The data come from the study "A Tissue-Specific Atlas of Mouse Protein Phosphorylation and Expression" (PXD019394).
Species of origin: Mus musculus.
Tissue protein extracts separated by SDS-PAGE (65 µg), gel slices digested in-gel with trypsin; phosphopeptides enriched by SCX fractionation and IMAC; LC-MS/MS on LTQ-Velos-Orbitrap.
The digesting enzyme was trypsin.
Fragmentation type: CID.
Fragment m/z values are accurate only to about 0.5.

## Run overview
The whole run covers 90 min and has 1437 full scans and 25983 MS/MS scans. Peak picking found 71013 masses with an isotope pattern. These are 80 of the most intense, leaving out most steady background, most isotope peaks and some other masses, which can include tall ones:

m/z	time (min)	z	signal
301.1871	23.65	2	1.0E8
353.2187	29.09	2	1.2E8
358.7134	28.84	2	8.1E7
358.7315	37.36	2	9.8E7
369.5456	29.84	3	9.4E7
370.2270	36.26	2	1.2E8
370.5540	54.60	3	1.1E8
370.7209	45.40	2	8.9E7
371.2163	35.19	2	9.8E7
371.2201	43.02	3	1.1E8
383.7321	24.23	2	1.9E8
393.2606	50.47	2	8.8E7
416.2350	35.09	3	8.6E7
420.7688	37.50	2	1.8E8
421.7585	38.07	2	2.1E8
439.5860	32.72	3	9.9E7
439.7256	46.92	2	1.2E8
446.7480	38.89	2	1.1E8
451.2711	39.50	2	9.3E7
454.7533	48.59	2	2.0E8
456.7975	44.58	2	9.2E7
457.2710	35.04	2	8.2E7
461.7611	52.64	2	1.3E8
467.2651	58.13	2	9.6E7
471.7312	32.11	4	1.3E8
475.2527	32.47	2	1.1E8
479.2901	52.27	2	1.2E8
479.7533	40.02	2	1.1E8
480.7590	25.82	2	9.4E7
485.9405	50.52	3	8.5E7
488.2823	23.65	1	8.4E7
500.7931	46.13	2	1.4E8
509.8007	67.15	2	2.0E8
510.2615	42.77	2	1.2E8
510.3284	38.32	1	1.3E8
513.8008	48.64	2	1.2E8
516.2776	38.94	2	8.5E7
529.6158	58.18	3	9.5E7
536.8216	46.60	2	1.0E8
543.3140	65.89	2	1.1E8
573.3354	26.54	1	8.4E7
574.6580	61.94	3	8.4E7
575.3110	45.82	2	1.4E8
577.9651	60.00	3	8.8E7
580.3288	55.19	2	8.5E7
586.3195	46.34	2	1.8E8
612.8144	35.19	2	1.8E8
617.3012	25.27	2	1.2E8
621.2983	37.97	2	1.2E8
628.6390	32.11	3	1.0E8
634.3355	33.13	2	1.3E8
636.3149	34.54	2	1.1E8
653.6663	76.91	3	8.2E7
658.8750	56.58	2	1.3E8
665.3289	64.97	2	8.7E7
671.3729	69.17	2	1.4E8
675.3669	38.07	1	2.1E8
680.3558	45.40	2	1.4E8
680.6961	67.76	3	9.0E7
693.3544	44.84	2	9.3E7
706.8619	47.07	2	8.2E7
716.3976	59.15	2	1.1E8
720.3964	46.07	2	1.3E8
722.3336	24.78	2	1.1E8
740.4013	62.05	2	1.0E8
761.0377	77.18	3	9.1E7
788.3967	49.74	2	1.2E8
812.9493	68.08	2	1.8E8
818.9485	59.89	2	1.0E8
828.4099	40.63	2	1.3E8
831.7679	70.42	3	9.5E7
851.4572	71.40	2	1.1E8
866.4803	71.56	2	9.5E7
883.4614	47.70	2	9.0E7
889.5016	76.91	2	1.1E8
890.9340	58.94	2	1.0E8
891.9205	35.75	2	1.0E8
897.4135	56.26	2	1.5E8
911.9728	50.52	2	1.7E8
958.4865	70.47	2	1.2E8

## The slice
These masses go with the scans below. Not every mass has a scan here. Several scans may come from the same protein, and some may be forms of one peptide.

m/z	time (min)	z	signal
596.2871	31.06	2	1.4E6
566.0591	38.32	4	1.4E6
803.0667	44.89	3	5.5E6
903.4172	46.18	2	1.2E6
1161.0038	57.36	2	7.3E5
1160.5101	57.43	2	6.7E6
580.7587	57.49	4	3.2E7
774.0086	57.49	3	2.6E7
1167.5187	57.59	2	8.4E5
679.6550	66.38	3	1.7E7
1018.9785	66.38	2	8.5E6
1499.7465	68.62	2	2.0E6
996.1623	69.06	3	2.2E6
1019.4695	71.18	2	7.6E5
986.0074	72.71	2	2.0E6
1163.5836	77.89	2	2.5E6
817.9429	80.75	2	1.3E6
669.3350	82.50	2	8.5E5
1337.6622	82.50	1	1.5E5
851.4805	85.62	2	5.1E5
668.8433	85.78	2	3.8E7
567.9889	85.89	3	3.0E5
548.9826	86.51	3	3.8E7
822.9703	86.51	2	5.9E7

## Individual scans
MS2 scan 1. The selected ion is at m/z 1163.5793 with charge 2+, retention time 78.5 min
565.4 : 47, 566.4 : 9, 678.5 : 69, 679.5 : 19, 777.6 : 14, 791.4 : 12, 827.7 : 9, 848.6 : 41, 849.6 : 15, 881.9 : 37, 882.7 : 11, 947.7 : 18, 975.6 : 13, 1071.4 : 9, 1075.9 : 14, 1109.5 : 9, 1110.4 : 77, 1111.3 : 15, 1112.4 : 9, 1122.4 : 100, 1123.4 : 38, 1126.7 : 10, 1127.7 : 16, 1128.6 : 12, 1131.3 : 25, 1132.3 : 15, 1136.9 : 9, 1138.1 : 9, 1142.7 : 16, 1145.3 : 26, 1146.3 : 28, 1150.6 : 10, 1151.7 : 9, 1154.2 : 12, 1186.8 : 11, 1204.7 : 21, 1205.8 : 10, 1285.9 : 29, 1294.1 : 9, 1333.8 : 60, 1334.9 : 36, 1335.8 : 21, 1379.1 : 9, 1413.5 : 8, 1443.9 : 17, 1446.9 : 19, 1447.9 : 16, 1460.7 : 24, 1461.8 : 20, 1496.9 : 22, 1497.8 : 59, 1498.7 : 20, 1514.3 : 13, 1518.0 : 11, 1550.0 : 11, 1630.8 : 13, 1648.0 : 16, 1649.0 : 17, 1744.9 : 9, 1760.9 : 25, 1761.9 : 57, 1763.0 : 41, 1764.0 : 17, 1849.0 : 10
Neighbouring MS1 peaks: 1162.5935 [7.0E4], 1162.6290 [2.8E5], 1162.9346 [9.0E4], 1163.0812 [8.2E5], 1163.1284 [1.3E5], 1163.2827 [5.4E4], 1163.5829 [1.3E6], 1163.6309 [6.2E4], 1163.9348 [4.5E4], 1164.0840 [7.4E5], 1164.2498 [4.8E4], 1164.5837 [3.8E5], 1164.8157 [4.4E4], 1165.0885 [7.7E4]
Likeliest peptide: QGQYSPM[Oxidation]AIEEQVAVIYAGVR selected as M+1
ID confidence: about even, 50%
Next best: QGQ[Deamidated]YSPM[Oxidation]AIEEQVAVIYAGVR (less likely, 25%); Q[Deamidated]GQYSPM[Oxidation]AIEEQVAVIYAGVR (less likely, 10%)
Labelled peaks (first sequence): {"y6": 678.5, "y12": 1333.8, "y16": 1761.9, "y5": 565.4, "y16 isotope": 1763.0, "y8": 848.6, "y16++": 881.9, "y12 isotope": 1334.9, "b16": 1760.9, "b13-NH3": 1460.7, "y11": 1204.7, "b13-NH3 isotope": 1461.8, "y13": 1446.9, "y6 isotope": 679.5, "y9": 947.7, "b15 or y15-NH3": 1648.0, "y13 isotope": 1447.9, "y8 isotope": 849.6, "y7": 777.6, "b9-NH3": 975.6, "b15-NH3": 1630.8, "precursor-H2O++": 1154.2, "b7-NH3": 791.4, "y14": 1518.0, "y17": 1849.0, "y11 isotope": 1205.8, "y5 isotope": 566.4, "y16-NH3": 1744.9}

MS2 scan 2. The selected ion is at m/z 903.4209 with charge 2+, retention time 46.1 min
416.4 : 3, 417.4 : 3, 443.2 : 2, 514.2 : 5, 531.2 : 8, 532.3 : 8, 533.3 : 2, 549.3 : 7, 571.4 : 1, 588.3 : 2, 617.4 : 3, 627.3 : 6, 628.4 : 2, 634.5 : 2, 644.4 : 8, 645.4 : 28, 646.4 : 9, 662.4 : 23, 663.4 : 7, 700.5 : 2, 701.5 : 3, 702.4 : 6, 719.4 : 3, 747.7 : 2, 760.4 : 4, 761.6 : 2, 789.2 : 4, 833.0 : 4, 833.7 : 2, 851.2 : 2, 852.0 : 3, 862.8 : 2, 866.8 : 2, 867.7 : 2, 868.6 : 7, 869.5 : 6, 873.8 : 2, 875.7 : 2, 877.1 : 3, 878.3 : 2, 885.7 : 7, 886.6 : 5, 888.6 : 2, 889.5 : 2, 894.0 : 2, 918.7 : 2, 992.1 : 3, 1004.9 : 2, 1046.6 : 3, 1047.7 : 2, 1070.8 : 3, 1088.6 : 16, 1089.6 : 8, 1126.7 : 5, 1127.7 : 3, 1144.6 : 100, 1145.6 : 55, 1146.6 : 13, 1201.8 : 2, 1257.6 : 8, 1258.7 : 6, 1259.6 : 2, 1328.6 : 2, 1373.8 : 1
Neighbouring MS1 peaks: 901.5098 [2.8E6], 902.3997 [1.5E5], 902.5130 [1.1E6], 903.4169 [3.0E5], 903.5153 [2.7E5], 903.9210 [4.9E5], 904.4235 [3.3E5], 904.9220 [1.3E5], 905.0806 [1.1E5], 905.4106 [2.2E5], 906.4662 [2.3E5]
Likeliest peptide: DNFTAIPEGTNGVE[Carbamidomethyl]ER
ID confidence: less likely, 35%
Next best: DNFTAIPEGTNGVEE[Carbamidomethyl]R (less likely, 30%)
The fragments leave the site open.
Labelled peaks (first sequence): {"y10": 1144.6, "y10 isotope": 1145.6, "b6-NH3": 645.4, "b6": 662.4, "y5": 646.4, "b5-H2O": 531.2, "b6-H2O": 644.4, "y11": 1257.6, "b6 isotope": 663.4, "b5": 549.3, "y11 isotope": 1258.7, "y10-H2O": 1126.7, "y6": 760.4, "y14++": 789.2, "b10": 1046.6, "y10-H2O isotope": 1127.7, "y12": 1328.6, "y6 isotope": 761.6, "b10 isotope": 1047.7}

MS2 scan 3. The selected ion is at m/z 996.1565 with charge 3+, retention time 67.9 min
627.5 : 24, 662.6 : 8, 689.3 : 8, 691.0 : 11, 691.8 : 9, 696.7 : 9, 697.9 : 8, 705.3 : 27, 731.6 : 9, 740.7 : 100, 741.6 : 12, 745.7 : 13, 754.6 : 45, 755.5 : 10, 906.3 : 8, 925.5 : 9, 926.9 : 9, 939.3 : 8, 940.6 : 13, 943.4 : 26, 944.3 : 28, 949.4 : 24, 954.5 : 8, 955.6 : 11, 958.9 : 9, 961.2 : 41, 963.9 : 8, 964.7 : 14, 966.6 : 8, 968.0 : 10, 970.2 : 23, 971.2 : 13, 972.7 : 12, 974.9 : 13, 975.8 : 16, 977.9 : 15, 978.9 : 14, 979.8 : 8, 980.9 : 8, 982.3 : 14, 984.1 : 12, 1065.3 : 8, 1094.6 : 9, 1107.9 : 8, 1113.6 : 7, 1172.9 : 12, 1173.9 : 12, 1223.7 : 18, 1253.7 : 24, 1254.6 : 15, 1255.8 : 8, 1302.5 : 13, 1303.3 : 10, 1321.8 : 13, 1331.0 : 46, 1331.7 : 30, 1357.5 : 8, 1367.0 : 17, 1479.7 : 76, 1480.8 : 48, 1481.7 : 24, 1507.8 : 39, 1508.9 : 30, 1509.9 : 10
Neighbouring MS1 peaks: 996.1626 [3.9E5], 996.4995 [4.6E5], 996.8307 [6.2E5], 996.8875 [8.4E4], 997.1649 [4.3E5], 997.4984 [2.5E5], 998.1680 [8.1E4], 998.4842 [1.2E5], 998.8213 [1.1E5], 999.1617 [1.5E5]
Likeliest peptide: AALAGGTTM[Carbamidomethyl]IIDHVVPEPESSLTEAYEK
ID confidence: less likely, 15%
Next best: AALAGGTTMIIDH[Carbamidomethyl]VVPEPESSLTEAYEK (less likely, 10%); AALAGGTTMIID[Carbamidomethyl]HVVPEPESSLTEAYEK (less likely, 10%)
The fragments leave the site open.
Labelled peaks (first sequence): {"y13++": 740.7, "y13": 1479.7, "y13 isotope": 1480.8, "y24++": 1331.0, "b15++": 754.6, "b15": 1507.8, "b15 isotope": 1508.9, "y11": 1253.7, "y11++": 627.5, "y11 isotope": 1254.6, "y24-H2O++": 1321.8, "y8": 940.6, "y20++": 1172.9}

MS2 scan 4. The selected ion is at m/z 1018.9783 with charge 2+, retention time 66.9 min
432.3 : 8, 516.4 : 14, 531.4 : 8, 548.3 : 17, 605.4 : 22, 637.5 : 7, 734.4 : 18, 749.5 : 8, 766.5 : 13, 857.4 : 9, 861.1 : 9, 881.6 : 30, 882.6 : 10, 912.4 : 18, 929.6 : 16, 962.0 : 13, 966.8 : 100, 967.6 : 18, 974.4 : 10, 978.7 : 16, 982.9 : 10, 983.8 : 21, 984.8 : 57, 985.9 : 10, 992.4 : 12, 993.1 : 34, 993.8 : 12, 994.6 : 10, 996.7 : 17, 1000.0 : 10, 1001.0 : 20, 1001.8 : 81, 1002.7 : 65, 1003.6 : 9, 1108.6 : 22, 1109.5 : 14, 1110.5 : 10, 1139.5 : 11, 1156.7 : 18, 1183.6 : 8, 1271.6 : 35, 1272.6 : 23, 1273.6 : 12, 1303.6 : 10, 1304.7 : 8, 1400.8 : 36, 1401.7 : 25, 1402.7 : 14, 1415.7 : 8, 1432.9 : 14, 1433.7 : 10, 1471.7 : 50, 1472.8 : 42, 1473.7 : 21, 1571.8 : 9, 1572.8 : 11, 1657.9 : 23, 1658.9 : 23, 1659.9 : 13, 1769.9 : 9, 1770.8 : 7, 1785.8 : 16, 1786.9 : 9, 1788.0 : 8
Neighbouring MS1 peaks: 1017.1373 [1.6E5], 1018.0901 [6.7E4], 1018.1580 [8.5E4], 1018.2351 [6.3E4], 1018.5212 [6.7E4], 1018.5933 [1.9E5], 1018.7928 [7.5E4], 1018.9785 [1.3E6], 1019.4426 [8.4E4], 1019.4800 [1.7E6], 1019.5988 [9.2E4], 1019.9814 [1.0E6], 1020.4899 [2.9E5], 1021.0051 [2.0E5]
Likeliest peptide: NHQSVAEYNIFEGMELR
ID confidence: almost certain, 99%
Labelled peaks: {"y12": 1471.7, "y12 isotope": 1472.8, "y11": 1400.8, "y10": 1271.6, "y7": 881.6, "y11 isotope": 1401.7, "y14": 1657.9, "y10 isotope": 1272.6, "y14 isotope": 1658.9, "y5": 605.4, "y9": 1108.6, "y6": 734.4, "b8-NH3": 912.4, "b10": 1156.7, "y4 or b5-H2O": 548.3, "b8": 929.6, "y15": 1785.8, "b12": 1432.9, "y9 isotope": 1109.5, "b7": 766.5, "y16++": 962.0, "b10-NH3": 1139.5, "b11": 1303.6, "b12 isotope": 1433.7, "y7 isotope": 882.6, "y15 isotope": 1786.9, "y4-NH3": 531.4, "b12-NH3": 1415.7, "b7-NH3": 749.5, "b11 isotope": 1304.7, "b6": 637.5}

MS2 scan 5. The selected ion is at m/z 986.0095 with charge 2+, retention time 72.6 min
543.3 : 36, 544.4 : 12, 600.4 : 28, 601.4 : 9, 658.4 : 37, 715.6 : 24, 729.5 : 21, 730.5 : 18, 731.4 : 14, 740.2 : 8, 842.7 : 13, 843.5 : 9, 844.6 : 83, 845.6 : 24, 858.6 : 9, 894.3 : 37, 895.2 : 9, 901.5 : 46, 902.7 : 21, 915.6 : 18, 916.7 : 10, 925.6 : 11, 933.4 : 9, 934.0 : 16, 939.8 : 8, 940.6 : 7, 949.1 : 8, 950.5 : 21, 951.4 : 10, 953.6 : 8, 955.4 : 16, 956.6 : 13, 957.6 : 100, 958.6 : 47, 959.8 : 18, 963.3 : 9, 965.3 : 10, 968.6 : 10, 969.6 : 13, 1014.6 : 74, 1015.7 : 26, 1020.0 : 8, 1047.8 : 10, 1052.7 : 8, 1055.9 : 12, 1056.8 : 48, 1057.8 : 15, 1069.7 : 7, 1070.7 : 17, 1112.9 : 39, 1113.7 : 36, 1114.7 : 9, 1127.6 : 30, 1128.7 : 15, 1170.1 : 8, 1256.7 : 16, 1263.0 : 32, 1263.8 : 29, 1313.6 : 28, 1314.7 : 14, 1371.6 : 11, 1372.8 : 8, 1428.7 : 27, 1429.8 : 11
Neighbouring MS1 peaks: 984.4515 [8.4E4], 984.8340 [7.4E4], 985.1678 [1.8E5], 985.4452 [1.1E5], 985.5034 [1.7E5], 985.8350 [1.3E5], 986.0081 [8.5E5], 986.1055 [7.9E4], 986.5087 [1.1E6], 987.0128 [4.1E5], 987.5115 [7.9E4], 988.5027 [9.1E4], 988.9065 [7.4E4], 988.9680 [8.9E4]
Likeliest peptide: no reliable match

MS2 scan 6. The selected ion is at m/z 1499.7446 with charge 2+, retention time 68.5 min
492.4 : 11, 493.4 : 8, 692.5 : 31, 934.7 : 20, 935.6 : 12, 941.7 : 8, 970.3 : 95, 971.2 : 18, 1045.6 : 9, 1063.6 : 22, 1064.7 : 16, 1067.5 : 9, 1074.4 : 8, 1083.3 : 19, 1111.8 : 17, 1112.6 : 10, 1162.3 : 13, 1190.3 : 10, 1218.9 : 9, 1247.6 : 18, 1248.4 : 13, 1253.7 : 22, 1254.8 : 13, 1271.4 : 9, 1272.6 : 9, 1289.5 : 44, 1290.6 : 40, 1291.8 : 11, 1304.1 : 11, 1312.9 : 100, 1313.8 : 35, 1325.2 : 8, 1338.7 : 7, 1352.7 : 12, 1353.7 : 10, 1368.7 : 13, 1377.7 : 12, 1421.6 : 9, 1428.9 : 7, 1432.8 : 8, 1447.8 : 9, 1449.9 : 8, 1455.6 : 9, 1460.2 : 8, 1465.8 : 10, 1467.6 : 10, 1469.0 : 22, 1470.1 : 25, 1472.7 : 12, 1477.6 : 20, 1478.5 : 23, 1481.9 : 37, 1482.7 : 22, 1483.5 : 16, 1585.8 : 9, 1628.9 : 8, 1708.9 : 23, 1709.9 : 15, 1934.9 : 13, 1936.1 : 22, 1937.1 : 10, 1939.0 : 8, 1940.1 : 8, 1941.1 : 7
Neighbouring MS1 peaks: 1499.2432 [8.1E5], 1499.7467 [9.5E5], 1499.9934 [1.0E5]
Likeliest peptide: MLEMGITGPEGHVLSRPEELEAEAVFR selected as M+1
ID confidence: almost certain, 99%
Labelled peaks: {"y24++": 1312.9, "y17++": 970.3, "y11 or b24++": 1289.5, "y6": 692.5, "b16": 1708.9, "y9": 1063.6, "b12": 1253.7, "y8": 934.7, "y19++": 1083.3, "y20++": 1111.8, "y9 isotope": 1064.7, "b16 isotope": 1709.9, "y21++": 1162.3, "b18": 1934.9, "b12 isotope": 1254.8, "y8 isotope": 935.6, "b13": 1352.7, "y4": 492.4, "b14": 1465.8, "b13 isotope": 1353.7, "b14-H2O": 1447.8, "y22++": 1218.9, "y9-H2O": 1045.6, "y17 isotope": 1940.1, "y14-NH3": 1628.9, "y16++": 941.7, "y17": 1939.0, "b25++": 1338.7, "y12-NH3": 1428.9}

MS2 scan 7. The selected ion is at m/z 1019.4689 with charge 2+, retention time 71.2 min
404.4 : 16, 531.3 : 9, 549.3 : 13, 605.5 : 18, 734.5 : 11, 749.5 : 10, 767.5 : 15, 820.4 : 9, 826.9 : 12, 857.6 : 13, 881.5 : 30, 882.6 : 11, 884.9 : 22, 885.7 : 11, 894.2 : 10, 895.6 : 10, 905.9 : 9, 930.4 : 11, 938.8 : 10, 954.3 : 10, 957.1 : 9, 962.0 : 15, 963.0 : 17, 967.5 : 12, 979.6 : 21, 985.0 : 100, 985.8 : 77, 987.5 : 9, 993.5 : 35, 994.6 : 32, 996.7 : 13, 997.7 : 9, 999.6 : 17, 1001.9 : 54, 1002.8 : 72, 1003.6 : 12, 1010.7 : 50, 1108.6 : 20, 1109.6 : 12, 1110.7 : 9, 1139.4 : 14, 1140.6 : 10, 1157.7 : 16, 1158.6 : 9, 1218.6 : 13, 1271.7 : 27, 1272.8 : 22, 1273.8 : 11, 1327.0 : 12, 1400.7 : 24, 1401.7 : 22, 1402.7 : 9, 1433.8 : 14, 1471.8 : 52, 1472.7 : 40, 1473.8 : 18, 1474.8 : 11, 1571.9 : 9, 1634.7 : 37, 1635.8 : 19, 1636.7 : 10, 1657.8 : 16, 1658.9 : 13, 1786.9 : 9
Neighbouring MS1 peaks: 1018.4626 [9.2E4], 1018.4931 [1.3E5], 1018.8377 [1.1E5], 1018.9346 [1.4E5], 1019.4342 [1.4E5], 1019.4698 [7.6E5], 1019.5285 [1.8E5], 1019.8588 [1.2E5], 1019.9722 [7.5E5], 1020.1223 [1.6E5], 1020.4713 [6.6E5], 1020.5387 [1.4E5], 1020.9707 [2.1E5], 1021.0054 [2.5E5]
Compared with scan 4, this peptide measures about 0.98 Da heavier. Shared peaks include scan 4's y6, y7, y9, y10, y11, y12, y14 and y16++.
Likeliest peptide: N[Deamidated]HQSVAEYNIFEGMELR
ID confidence: about even, 55%
Next best: NHQ[Deamidated]SVAEYNIFEGMELR (less likely, 35%)
The fragments leave the site open.
Labelled peaks (first sequence): {"y12": 1471.8, "precursor-H2O++": 1010.7, "y12 isotope": 1472.7, "y8": 994.6, "y7": 881.5, "y10": 1271.7, "y11": 1400.7, "y11 isotope": 1401.7, "y10 isotope": 1272.8, "y9": 1108.6, "y5": 605.5, "y14": 1657.8, "b10": 1157.7, "b7": 767.5, "y16++": 962.0, "b12": 1433.8, "y14 isotope": 1658.9, "b5-H2O": 549.3, "y9 isotope": 1109.6, "y7 isotope": 882.6, "y6": 734.5, "b8": 930.4, "b7-H2O": 749.5, "b10 isotope": 1158.6}

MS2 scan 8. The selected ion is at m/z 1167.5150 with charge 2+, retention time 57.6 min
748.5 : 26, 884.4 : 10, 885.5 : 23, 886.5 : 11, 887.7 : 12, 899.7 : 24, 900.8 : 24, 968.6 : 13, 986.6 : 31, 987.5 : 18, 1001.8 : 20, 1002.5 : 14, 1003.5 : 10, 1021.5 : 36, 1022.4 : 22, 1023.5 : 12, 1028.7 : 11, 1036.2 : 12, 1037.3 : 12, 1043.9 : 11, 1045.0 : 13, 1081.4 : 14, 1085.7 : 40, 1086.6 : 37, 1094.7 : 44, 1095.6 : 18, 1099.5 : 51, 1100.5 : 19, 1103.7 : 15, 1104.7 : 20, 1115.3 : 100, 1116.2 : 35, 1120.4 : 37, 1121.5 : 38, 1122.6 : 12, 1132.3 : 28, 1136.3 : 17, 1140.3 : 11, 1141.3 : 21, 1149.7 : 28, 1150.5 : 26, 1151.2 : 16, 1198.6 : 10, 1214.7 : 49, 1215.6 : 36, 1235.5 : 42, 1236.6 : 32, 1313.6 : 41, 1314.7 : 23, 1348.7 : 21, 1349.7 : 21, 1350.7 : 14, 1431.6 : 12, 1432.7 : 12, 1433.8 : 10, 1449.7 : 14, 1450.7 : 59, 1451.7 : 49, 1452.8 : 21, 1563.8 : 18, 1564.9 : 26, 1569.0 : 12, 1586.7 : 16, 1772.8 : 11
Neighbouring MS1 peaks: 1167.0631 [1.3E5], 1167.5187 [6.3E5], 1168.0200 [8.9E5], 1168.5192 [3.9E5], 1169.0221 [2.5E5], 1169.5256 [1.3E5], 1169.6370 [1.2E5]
Likeliest peptide: SC[Propionamide]C[Carbamidomethyl]DYALHVDITHWNDSVK
ID confidence: more likely than not, 70%
Labelled peaks: {"y12": 1450.7, "y9": 1099.5, "y12 isotope": 1451.7, "y10": 1214.7, "b18++": 1094.7, "b10": 1235.5, "y11": 1313.6, "b9": 1120.4, "b8": 1021.5, "y10 isotope": 1215.6, "b10 isotope": 1236.6, "y8": 986.6, "y6": 748.5, "y15++": 899.7, "y7": 885.5, "y11 isotope": 1314.7, "b8 isotope": 1022.4, "b11": 1348.7, "b11 isotope": 1349.7, "y9 isotope": 1100.5, "y13": 1563.8, "y8 isotope": 987.5, "b13": 1586.7, "b12": 1449.7, "y8-H2O": 968.6, "b12-H2O": 1431.6, "b12-H2O isotope": 1432.7, "y17++": 1037.3, "b14": 1772.8, "y7 isotope": 886.5, "b7": 884.4}

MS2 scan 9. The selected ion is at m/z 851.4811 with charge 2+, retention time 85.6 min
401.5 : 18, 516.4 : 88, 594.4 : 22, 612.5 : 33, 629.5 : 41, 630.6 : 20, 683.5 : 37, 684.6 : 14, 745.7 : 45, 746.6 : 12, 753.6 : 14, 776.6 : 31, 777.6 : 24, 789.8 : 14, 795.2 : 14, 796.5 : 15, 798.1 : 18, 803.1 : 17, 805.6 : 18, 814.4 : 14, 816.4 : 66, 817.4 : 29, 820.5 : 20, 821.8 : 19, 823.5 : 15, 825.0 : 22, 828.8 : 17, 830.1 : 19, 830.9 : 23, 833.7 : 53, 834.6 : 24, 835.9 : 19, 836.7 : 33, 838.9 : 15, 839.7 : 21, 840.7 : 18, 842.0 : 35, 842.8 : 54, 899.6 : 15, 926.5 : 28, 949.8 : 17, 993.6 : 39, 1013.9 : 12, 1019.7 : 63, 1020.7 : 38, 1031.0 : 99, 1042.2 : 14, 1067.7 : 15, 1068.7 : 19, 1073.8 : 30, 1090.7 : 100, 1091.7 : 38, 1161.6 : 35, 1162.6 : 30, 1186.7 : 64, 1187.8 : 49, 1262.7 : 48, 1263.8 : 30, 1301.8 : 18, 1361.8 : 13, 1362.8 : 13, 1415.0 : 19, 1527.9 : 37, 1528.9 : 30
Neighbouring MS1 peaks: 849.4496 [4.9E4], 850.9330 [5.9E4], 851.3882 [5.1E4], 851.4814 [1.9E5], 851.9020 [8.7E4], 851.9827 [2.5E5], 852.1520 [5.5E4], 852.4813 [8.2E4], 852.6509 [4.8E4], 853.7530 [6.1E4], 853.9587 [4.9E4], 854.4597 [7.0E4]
Likeliest peptide: IVQVTAAD[Carbamidomethyl]AFLDLIR
ID confidence: more likely than not, 70%
Labelled peaks: {"y9": 1090.7, "y4": 516.4, "b11": 1186.7, "y8": 1019.7, "precursor-H2O++": 842.8, "b11 isotope": 1187.8, "y11": 1262.7, "y13++": 745.7, "y5": 629.5, "y9 isotope": 1091.7, "y8 isotope": 1020.7, "b7": 683.5, "b14": 1527.9, "y10": 1161.6, "b6": 612.5, "y6": 776.6, "b10": 1073.8, "b14 isotope": 1528.9, "y10 isotope": 1162.6, "y11 isotope": 1263.8, "b9": 926.5, "b6-H2O": 594.4, "y5 isotope": 630.6, "b13": 1415.0, "y3": 401.5, "b12": 1301.8, "b7 isotope": 684.6, "y14++": 795.2, "y12": 1361.8, "y12 isotope": 1362.8}

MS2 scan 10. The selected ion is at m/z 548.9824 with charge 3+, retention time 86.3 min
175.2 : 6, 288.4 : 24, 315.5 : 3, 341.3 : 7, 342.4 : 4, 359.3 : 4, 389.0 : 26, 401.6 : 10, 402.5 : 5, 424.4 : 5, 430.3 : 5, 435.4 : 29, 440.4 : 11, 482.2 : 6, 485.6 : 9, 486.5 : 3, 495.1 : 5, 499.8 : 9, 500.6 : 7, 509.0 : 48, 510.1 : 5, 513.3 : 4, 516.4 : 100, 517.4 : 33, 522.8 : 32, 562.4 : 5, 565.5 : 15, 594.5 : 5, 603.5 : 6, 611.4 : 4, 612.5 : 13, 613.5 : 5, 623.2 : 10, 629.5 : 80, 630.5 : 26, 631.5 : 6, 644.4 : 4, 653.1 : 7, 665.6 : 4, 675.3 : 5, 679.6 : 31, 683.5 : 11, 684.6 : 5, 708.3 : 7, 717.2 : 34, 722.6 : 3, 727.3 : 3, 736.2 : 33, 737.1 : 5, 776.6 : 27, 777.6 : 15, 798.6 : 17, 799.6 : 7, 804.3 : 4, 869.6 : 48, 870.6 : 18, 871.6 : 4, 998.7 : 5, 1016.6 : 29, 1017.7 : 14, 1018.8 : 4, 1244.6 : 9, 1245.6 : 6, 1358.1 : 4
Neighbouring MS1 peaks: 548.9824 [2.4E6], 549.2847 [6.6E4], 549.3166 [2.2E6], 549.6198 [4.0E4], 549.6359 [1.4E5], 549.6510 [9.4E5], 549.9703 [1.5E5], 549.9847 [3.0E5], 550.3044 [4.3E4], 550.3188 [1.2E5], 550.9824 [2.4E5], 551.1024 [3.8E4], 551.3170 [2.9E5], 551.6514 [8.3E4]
Likeliest peptide: IVQVTAADAFLDLIR
ID confidence: almost certain, 99%
Labelled peaks: {"y4": 516.4, "y5": 629.5, "b9": 869.6, "b10++": 509.0, "y13++": 717.2, "b14++": 736.2, "b13++": 679.6, "b10": 1016.6, "b9++": 435.4, "y6": 776.6, "y6++": 389.0, "y5 isotope": 630.5, "y2": 288.4, "b9 isotope": 870.6, "b8": 798.6, "y6 isotope": 777.6, "b11++": 565.5, "b10 isotope": 1017.7, "b6": 612.5, "b7": 683.5, "b4": 440.4, "b12++": 623.2, "y3": 401.6, "b10-H2O++": 499.8, "y12++": 653.1, "b3": 341.3, "b8 isotope": 799.6, "y8++": 482.2, "y1": 175.2, "y11++": 603.5, "b10-H2O": 998.7, "b6 isotope": 613.5, "b7 isotope": 684.6, "y7++": 424.4, "y5++": 315.5}

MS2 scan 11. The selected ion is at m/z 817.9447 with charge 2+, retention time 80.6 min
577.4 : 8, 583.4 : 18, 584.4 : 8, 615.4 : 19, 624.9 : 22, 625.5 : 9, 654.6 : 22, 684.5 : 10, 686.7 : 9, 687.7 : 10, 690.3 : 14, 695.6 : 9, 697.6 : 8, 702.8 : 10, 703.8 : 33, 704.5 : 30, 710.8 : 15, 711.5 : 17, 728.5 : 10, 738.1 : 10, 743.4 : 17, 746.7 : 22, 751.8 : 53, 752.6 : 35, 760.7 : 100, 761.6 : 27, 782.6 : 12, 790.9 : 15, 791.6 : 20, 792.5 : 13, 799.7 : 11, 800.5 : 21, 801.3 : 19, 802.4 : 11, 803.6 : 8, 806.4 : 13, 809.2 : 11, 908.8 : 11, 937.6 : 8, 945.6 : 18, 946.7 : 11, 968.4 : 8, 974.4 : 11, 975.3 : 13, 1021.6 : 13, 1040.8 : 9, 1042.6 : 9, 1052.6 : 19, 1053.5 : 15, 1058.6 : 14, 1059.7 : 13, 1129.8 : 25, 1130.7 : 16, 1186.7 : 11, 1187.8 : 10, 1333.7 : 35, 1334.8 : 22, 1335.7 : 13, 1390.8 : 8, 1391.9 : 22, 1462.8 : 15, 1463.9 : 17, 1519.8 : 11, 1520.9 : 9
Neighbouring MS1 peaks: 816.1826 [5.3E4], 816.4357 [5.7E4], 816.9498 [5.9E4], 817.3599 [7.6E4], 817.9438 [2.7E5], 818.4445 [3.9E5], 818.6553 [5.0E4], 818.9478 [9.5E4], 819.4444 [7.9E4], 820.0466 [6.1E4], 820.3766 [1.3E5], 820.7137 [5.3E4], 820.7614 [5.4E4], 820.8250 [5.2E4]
Likeliest peptide: LKEIVTNFLAGFE[Carbamidomethyl]P
ID confidence: more likely than not, 70%
Labelled peaks: {"b13++": 760.7, "b12": 1333.7, "b10": 1129.8, "b12 isotope": 1334.8, "y9": 1052.6, "b5": 583.4, "b8": 945.6, "b10 isotope": 1130.7, "y9 isotope": 1053.5, "b9": 1058.6, "y6": 690.3, "b11": 1186.7, "precursor-H2O++": 809.2, "b8 isotope": 946.7, "b13": 1519.8, "b6": 684.5, "b11 isotope": 1187.8, "b13 isotope": 1520.9, "b5 isotope": 584.4, "y5": 577.4}

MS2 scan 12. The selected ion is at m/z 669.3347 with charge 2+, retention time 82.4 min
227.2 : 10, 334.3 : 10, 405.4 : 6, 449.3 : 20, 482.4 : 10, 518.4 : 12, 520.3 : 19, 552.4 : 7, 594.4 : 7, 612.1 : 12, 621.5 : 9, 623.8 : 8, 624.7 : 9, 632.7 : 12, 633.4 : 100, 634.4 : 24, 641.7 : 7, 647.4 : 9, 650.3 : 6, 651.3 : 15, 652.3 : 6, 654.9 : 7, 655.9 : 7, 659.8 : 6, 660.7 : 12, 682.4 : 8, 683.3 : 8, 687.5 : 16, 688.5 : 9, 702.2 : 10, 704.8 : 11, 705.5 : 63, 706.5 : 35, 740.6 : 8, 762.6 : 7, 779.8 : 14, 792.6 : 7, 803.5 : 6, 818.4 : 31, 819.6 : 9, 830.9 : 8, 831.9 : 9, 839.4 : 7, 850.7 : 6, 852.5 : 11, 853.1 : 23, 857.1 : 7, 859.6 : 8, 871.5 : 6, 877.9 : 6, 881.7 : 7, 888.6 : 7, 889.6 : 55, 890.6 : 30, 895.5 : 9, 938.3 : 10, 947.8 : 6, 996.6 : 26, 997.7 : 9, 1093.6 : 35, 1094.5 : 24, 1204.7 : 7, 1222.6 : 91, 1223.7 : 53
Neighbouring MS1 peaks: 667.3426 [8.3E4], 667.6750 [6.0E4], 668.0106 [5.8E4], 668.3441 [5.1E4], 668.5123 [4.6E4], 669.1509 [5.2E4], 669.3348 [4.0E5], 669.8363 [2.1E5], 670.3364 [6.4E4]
Likeliest peptide: EIVTN[Deamidated]FLAGFEP
ID confidence: highly likely, 95%
Labelled peaks: {"y6": 633.4, "b11": 1222.6, "b6": 705.5, "b8": 889.6, "b11 isotope": 1223.7, "b6 isotope": 706.5, "b10": 1093.6, "b7": 818.4, "b8 isotope": 890.6, "y9": 996.6, "y6 isotope": 634.4, "b10 isotope": 1094.5, "y4": 449.3, "y5": 520.3, "b6-H2O": 687.5, "precursor-H2O++": 660.7, "y2-H2O": 227.2, "y8": 895.5, "y9 isotope": 997.7, "b7 isotope": 819.6, "y7-H2O": 762.6, "b11-H2O": 1204.7, "b8-H2O": 871.5}

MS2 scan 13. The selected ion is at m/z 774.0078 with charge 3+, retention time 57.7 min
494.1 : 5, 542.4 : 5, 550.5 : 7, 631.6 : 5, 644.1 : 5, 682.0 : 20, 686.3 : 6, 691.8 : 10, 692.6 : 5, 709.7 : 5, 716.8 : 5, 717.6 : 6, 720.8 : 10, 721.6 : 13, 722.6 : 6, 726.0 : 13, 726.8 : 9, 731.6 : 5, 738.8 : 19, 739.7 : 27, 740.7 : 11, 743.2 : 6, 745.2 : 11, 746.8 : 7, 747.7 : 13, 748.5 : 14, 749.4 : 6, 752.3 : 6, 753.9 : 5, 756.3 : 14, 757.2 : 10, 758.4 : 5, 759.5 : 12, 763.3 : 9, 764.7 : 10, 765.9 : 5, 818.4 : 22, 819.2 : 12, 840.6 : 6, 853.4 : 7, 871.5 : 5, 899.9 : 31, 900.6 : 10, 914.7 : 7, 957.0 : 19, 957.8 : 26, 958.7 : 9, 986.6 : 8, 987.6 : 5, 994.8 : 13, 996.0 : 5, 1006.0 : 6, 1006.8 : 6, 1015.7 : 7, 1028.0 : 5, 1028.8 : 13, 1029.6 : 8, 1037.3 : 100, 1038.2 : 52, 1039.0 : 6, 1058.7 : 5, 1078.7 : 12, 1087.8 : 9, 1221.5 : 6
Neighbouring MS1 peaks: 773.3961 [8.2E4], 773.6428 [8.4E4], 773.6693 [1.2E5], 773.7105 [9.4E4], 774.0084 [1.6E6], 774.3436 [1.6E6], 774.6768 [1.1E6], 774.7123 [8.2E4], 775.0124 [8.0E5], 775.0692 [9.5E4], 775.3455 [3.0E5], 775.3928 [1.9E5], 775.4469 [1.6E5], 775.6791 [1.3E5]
Likeliest peptide: SC[Carbamidomethyl]C[Carbamidomethyl]DYALHVDITHWNDSVK
ID confidence: almost certain, 99%
Labelled peaks: {"y17++": 1037.3, "y15++": 899.9, "y14++": 818.4, "y16++": 957.0, "y6": 748.5, "b16++": 994.8, "y12++": 726.0, "b18-H2O++": 1078.7, "y18+++": 745.2, "y17+++": 691.8, "b18++": 1087.8, "y8": 986.6, "y9++": 550.5, "b5": 686.3, "y6 isotope": 749.4, "b10": 1221.5, "y8 isotope": 987.6}

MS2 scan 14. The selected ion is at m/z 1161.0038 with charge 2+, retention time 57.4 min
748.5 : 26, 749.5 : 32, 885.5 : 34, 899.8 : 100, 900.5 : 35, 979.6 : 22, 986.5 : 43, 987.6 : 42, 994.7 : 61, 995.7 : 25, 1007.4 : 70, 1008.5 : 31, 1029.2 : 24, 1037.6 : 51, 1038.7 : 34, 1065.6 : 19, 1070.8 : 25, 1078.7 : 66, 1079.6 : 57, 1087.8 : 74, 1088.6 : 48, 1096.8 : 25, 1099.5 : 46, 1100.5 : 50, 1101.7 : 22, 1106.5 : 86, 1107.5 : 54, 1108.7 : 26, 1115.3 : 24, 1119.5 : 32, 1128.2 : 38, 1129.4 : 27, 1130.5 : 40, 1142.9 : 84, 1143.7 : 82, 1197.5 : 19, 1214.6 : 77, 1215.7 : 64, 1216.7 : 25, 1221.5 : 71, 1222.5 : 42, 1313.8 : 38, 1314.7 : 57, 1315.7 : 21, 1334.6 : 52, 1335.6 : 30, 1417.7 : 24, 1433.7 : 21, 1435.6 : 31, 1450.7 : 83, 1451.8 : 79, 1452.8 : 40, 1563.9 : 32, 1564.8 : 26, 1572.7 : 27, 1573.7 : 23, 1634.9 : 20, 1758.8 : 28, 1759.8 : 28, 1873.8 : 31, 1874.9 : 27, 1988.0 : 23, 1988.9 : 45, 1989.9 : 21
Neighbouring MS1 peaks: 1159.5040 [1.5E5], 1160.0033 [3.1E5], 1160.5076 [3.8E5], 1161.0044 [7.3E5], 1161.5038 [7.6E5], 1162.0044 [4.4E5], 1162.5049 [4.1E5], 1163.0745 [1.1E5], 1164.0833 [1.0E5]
Likeliest peptide: SC[Carbamidomethyl]C[Carbamidomethyl]DYALHVDITHWN[Deamidated]DSVK
ID confidence: about even, 50%
Next best: SC[Carbamidomethyl]C[Carbamidomethyl]DYALHVDITHWNDSVK selected as M+1 (about even, 45%)
Deamidation and a 13C precursor both add about 1 Da.
Labelled peaks (first sequence): {"b9": 1106.5, "y12": 1451.8, "b10": 1221.5, "b8": 1007.4, "y10": 1215.7, "y11": 1314.7, "b9 isotope": 1107.5, "b11": 1334.6, "y17++": 1037.6, "y9": 1100.5, "b16": 1988.9, "y8": 987.6, "b10 isotope": 1222.5, "y12 isotope": 1452.8, "y6": 749.5, "b15": 1873.8, "b8 isotope": 1008.5, "b12": 1435.6, "b11 isotope": 1335.6, "b14 isotope": 1759.8, "b14": 1758.8, "b15 isotope": 1874.9, "b13": 1572.7, "y13": 1564.8, "y10 isotope": 1216.7, "b12-H2O": 1417.7, "b13 isotope": 1573.7, "y9 isotope": 1101.7, "a8": 979.6, "b16 isotope": 1989.9, "y12-H2O": 1433.7, "y11 isotope": 1315.7, "y10-H2O": 1197.5}

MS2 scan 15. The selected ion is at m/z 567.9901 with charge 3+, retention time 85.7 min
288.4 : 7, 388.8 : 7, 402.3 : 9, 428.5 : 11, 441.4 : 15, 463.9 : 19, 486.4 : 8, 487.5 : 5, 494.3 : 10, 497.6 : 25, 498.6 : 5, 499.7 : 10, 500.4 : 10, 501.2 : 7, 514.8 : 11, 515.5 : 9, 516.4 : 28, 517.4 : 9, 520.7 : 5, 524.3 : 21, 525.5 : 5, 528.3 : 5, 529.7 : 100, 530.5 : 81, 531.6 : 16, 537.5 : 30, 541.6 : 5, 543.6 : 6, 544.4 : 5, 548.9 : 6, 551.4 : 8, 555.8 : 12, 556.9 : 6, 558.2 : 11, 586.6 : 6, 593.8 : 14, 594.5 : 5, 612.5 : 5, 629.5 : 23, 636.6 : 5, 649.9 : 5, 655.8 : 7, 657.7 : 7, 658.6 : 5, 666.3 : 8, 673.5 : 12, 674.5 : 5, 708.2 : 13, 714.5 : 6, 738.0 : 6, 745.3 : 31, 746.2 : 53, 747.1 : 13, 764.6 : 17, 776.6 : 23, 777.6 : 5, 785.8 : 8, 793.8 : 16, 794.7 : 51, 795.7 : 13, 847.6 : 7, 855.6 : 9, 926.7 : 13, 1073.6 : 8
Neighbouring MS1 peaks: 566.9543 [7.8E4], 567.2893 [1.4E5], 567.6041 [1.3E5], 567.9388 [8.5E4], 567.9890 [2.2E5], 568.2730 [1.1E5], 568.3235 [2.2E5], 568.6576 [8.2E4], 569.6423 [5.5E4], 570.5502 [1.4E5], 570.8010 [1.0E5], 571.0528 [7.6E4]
Relative to scan 10, the neutral mass is about 57.02 Da heavier. Recurring here: scan 10's y2, y4, y5, y6 and y6++. Moved by the same mass, divided by the ion's charge: scan 10's b8 to 855.6, b9 to 926.7, b9++ to 463.9, b10 to 1073.6, b11++ to 593.8.
Likeliest peptide: IVQVTAAD[Carbamidomethyl]AFLDLIR
ID confidence: more likely than not, 75%
Labelled peaks: {"y14++": 794.7, "y13++": 745.3, "y4": 516.4, "y6": 776.6, "y5": 629.5, "b5-NH3": 524.3, "b9++": 463.9, "b14++": 764.6, "b11++": 593.8, "b13++": 708.2, "b9": 926.7, "b8++": 428.5, "b8": 855.6, "y4 isotope": 517.4, "b10": 1073.6, "y7": 847.6, "y6++": 388.8, "y2": 288.4, "y6 isotope": 777.6, "b5": 541.6, "b5-NH3 isotope": 525.5, "b10-H2O++": 528.3}

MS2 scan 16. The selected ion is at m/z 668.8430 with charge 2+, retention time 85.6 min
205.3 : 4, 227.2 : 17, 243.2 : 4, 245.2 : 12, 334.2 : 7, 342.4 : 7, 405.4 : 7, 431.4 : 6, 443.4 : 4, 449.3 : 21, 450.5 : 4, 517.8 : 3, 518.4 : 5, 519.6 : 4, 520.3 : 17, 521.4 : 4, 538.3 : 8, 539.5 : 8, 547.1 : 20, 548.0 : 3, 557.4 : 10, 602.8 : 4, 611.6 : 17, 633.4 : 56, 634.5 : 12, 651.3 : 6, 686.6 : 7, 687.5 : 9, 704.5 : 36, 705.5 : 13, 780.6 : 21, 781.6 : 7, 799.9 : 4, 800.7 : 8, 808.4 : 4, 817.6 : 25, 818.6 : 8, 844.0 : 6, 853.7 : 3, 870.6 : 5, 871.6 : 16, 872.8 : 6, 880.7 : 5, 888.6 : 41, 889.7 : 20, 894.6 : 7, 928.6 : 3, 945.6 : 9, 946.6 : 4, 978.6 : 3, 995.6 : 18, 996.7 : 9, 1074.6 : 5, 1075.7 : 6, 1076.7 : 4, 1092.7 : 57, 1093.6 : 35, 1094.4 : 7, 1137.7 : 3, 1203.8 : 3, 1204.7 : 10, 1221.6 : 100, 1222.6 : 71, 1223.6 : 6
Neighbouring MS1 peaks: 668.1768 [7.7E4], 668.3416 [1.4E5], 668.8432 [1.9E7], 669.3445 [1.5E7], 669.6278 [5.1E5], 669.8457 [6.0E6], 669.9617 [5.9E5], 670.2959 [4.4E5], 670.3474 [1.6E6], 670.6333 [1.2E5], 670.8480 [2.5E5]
Against scan 12, this peptide measures about 0.98 Da lighter. The peaks in common include that scan's y4, y5 and y6.
Likeliest peptide: EIVTNFLAGFEP
ID confidence: almost certain, 99%
Labelled peaks: {"b11": 1221.6, "b11 isotope": 1222.6, "b10": 1092.7, "y6": 633.4, "b8": 888.6, "b6": 704.5, "b10 isotope": 1093.6, "b7": 817.6, "y4": 449.3, "y7": 780.6, "b8 isotope": 889.7, "y9": 995.6, "y2-H2O": 227.2, "y5": 520.3, "b8-NH3": 871.6, "b6 isotope": 705.5, "y6 isotope": 634.5, "y2": 245.2, "b11-NH3": 1204.7, "b5": 557.4, "y9 isotope": 996.7, "b9": 945.6, "b7 isotope": 818.6, "b7-NH3": 800.7, "b3": 342.4, "y8": 894.6, "y7 isotope": 781.6, "b6-H2O": 686.6, "b10-NH3": 1075.7, "b8-NH3 isotope": 872.8, "b10-H2O": 1074.6, "b8-H2O": 870.6, "b9 isotope": 946.6, "y5 isotope": 521.4, "y4 isotope": 450.5, "b2": 243.2, "b4": 443.4, "y9-NH3": 978.6, "b11-H2O": 1203.8, "b9-NH3": 928.6}

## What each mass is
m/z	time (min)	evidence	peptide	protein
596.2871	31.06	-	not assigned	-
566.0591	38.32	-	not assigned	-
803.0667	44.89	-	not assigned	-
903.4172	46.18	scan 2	DNFTAIPEGTNGVE[Carbamidomethyl]ER (only a guess)	Dpysl3, if the peptide is right
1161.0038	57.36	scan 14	SC[Carbamidomethyl]C[Carbamidomethyl]DYALHVDITHWN[Deamidated]DSVK (uncertain)	Dpysl3
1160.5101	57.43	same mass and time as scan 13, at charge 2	SC[Carbamidomethyl]C[Carbamidomethyl]DYALHVDITHWNDSVK	Dpysl3
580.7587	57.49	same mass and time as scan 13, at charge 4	SC[Carbamidomethyl]C[Carbamidomethyl]DYALHVDITHWNDSVK	Dpysl3
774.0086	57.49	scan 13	SC[Carbamidomethyl]C[Carbamidomethyl]DYALHVDITHWNDSVK	Dpysl3
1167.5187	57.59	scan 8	SC[Propionamide]C[Carbamidomethyl]DYALHVDITHWNDSVK (uncertain)	Dpysl3, if the peptide is right
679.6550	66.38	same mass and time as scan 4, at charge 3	NHQSVAEYNIFEGMELR	Dpysl3
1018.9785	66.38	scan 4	NHQSVAEYNIFEGMELR	Dpysl3
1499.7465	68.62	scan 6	MLEMGITGPEGHVLSRPEELEAEAVFR selected as M+1	Dpysl3
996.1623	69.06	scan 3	AALAGGTTM[Carbamidomethyl]IIDHVVPEPESSLTEAYEK (only a guess)	Dpysl3, if the peptide is right
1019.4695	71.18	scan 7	N[Deamidated]HQSVAEYNIFEGMELR (site uncertain)	Dpysl3
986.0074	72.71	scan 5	not assigned	-
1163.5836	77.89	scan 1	QGQYSPM[Oxidation]AIEEQVAVIYAGVR selected as M+1 (modification uncertain)	Atp5f1a
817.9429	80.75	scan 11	LKEIVTNFLAGFE[Carbamidomethyl]P (uncertain)	Atp5f1a, if the peptide is right
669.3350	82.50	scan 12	EIVTN[Deamidated]FLAGFEP	Atp5f1a
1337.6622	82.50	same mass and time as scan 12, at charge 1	EIVTN[Deamidated]FLAGFEP	Atp5f1a
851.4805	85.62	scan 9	IVQVTAAD[Carbamidomethyl]AFLDLIR (uncertain)	Slc1a3, if the peptide is right
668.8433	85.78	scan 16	EIVTNFLAGFEP	Atp5f1a
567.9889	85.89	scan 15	IVQVTAAD[Carbamidomethyl]AFLDLIR (uncertain)	Slc1a3, if the peptide is right
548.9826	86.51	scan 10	IVQVTAADAFLDLIR	Slc1a3
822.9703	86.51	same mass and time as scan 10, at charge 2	IVQVTAADAFLDLIR	Slc1a3

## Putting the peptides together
- Scans 1, 12 and 16: 2 peptides of ATP synthase F(1) complex subunit alpha, mitochondrial (Atp5f1a, Q03265). These scans cover residues 473-493 and 542-553 of its 553 residues. Scan 11 may belong here too.
- Scans 4, 6, 7, 13 and 14: 3 peptides of Dihydropyrimidinase-related protein 3 (Dpysl3, Q62188). These scans cover residues 131-149, 212-238 and 424-440 of its 570 residues. Scans 2, 3 and 8 may belong here too.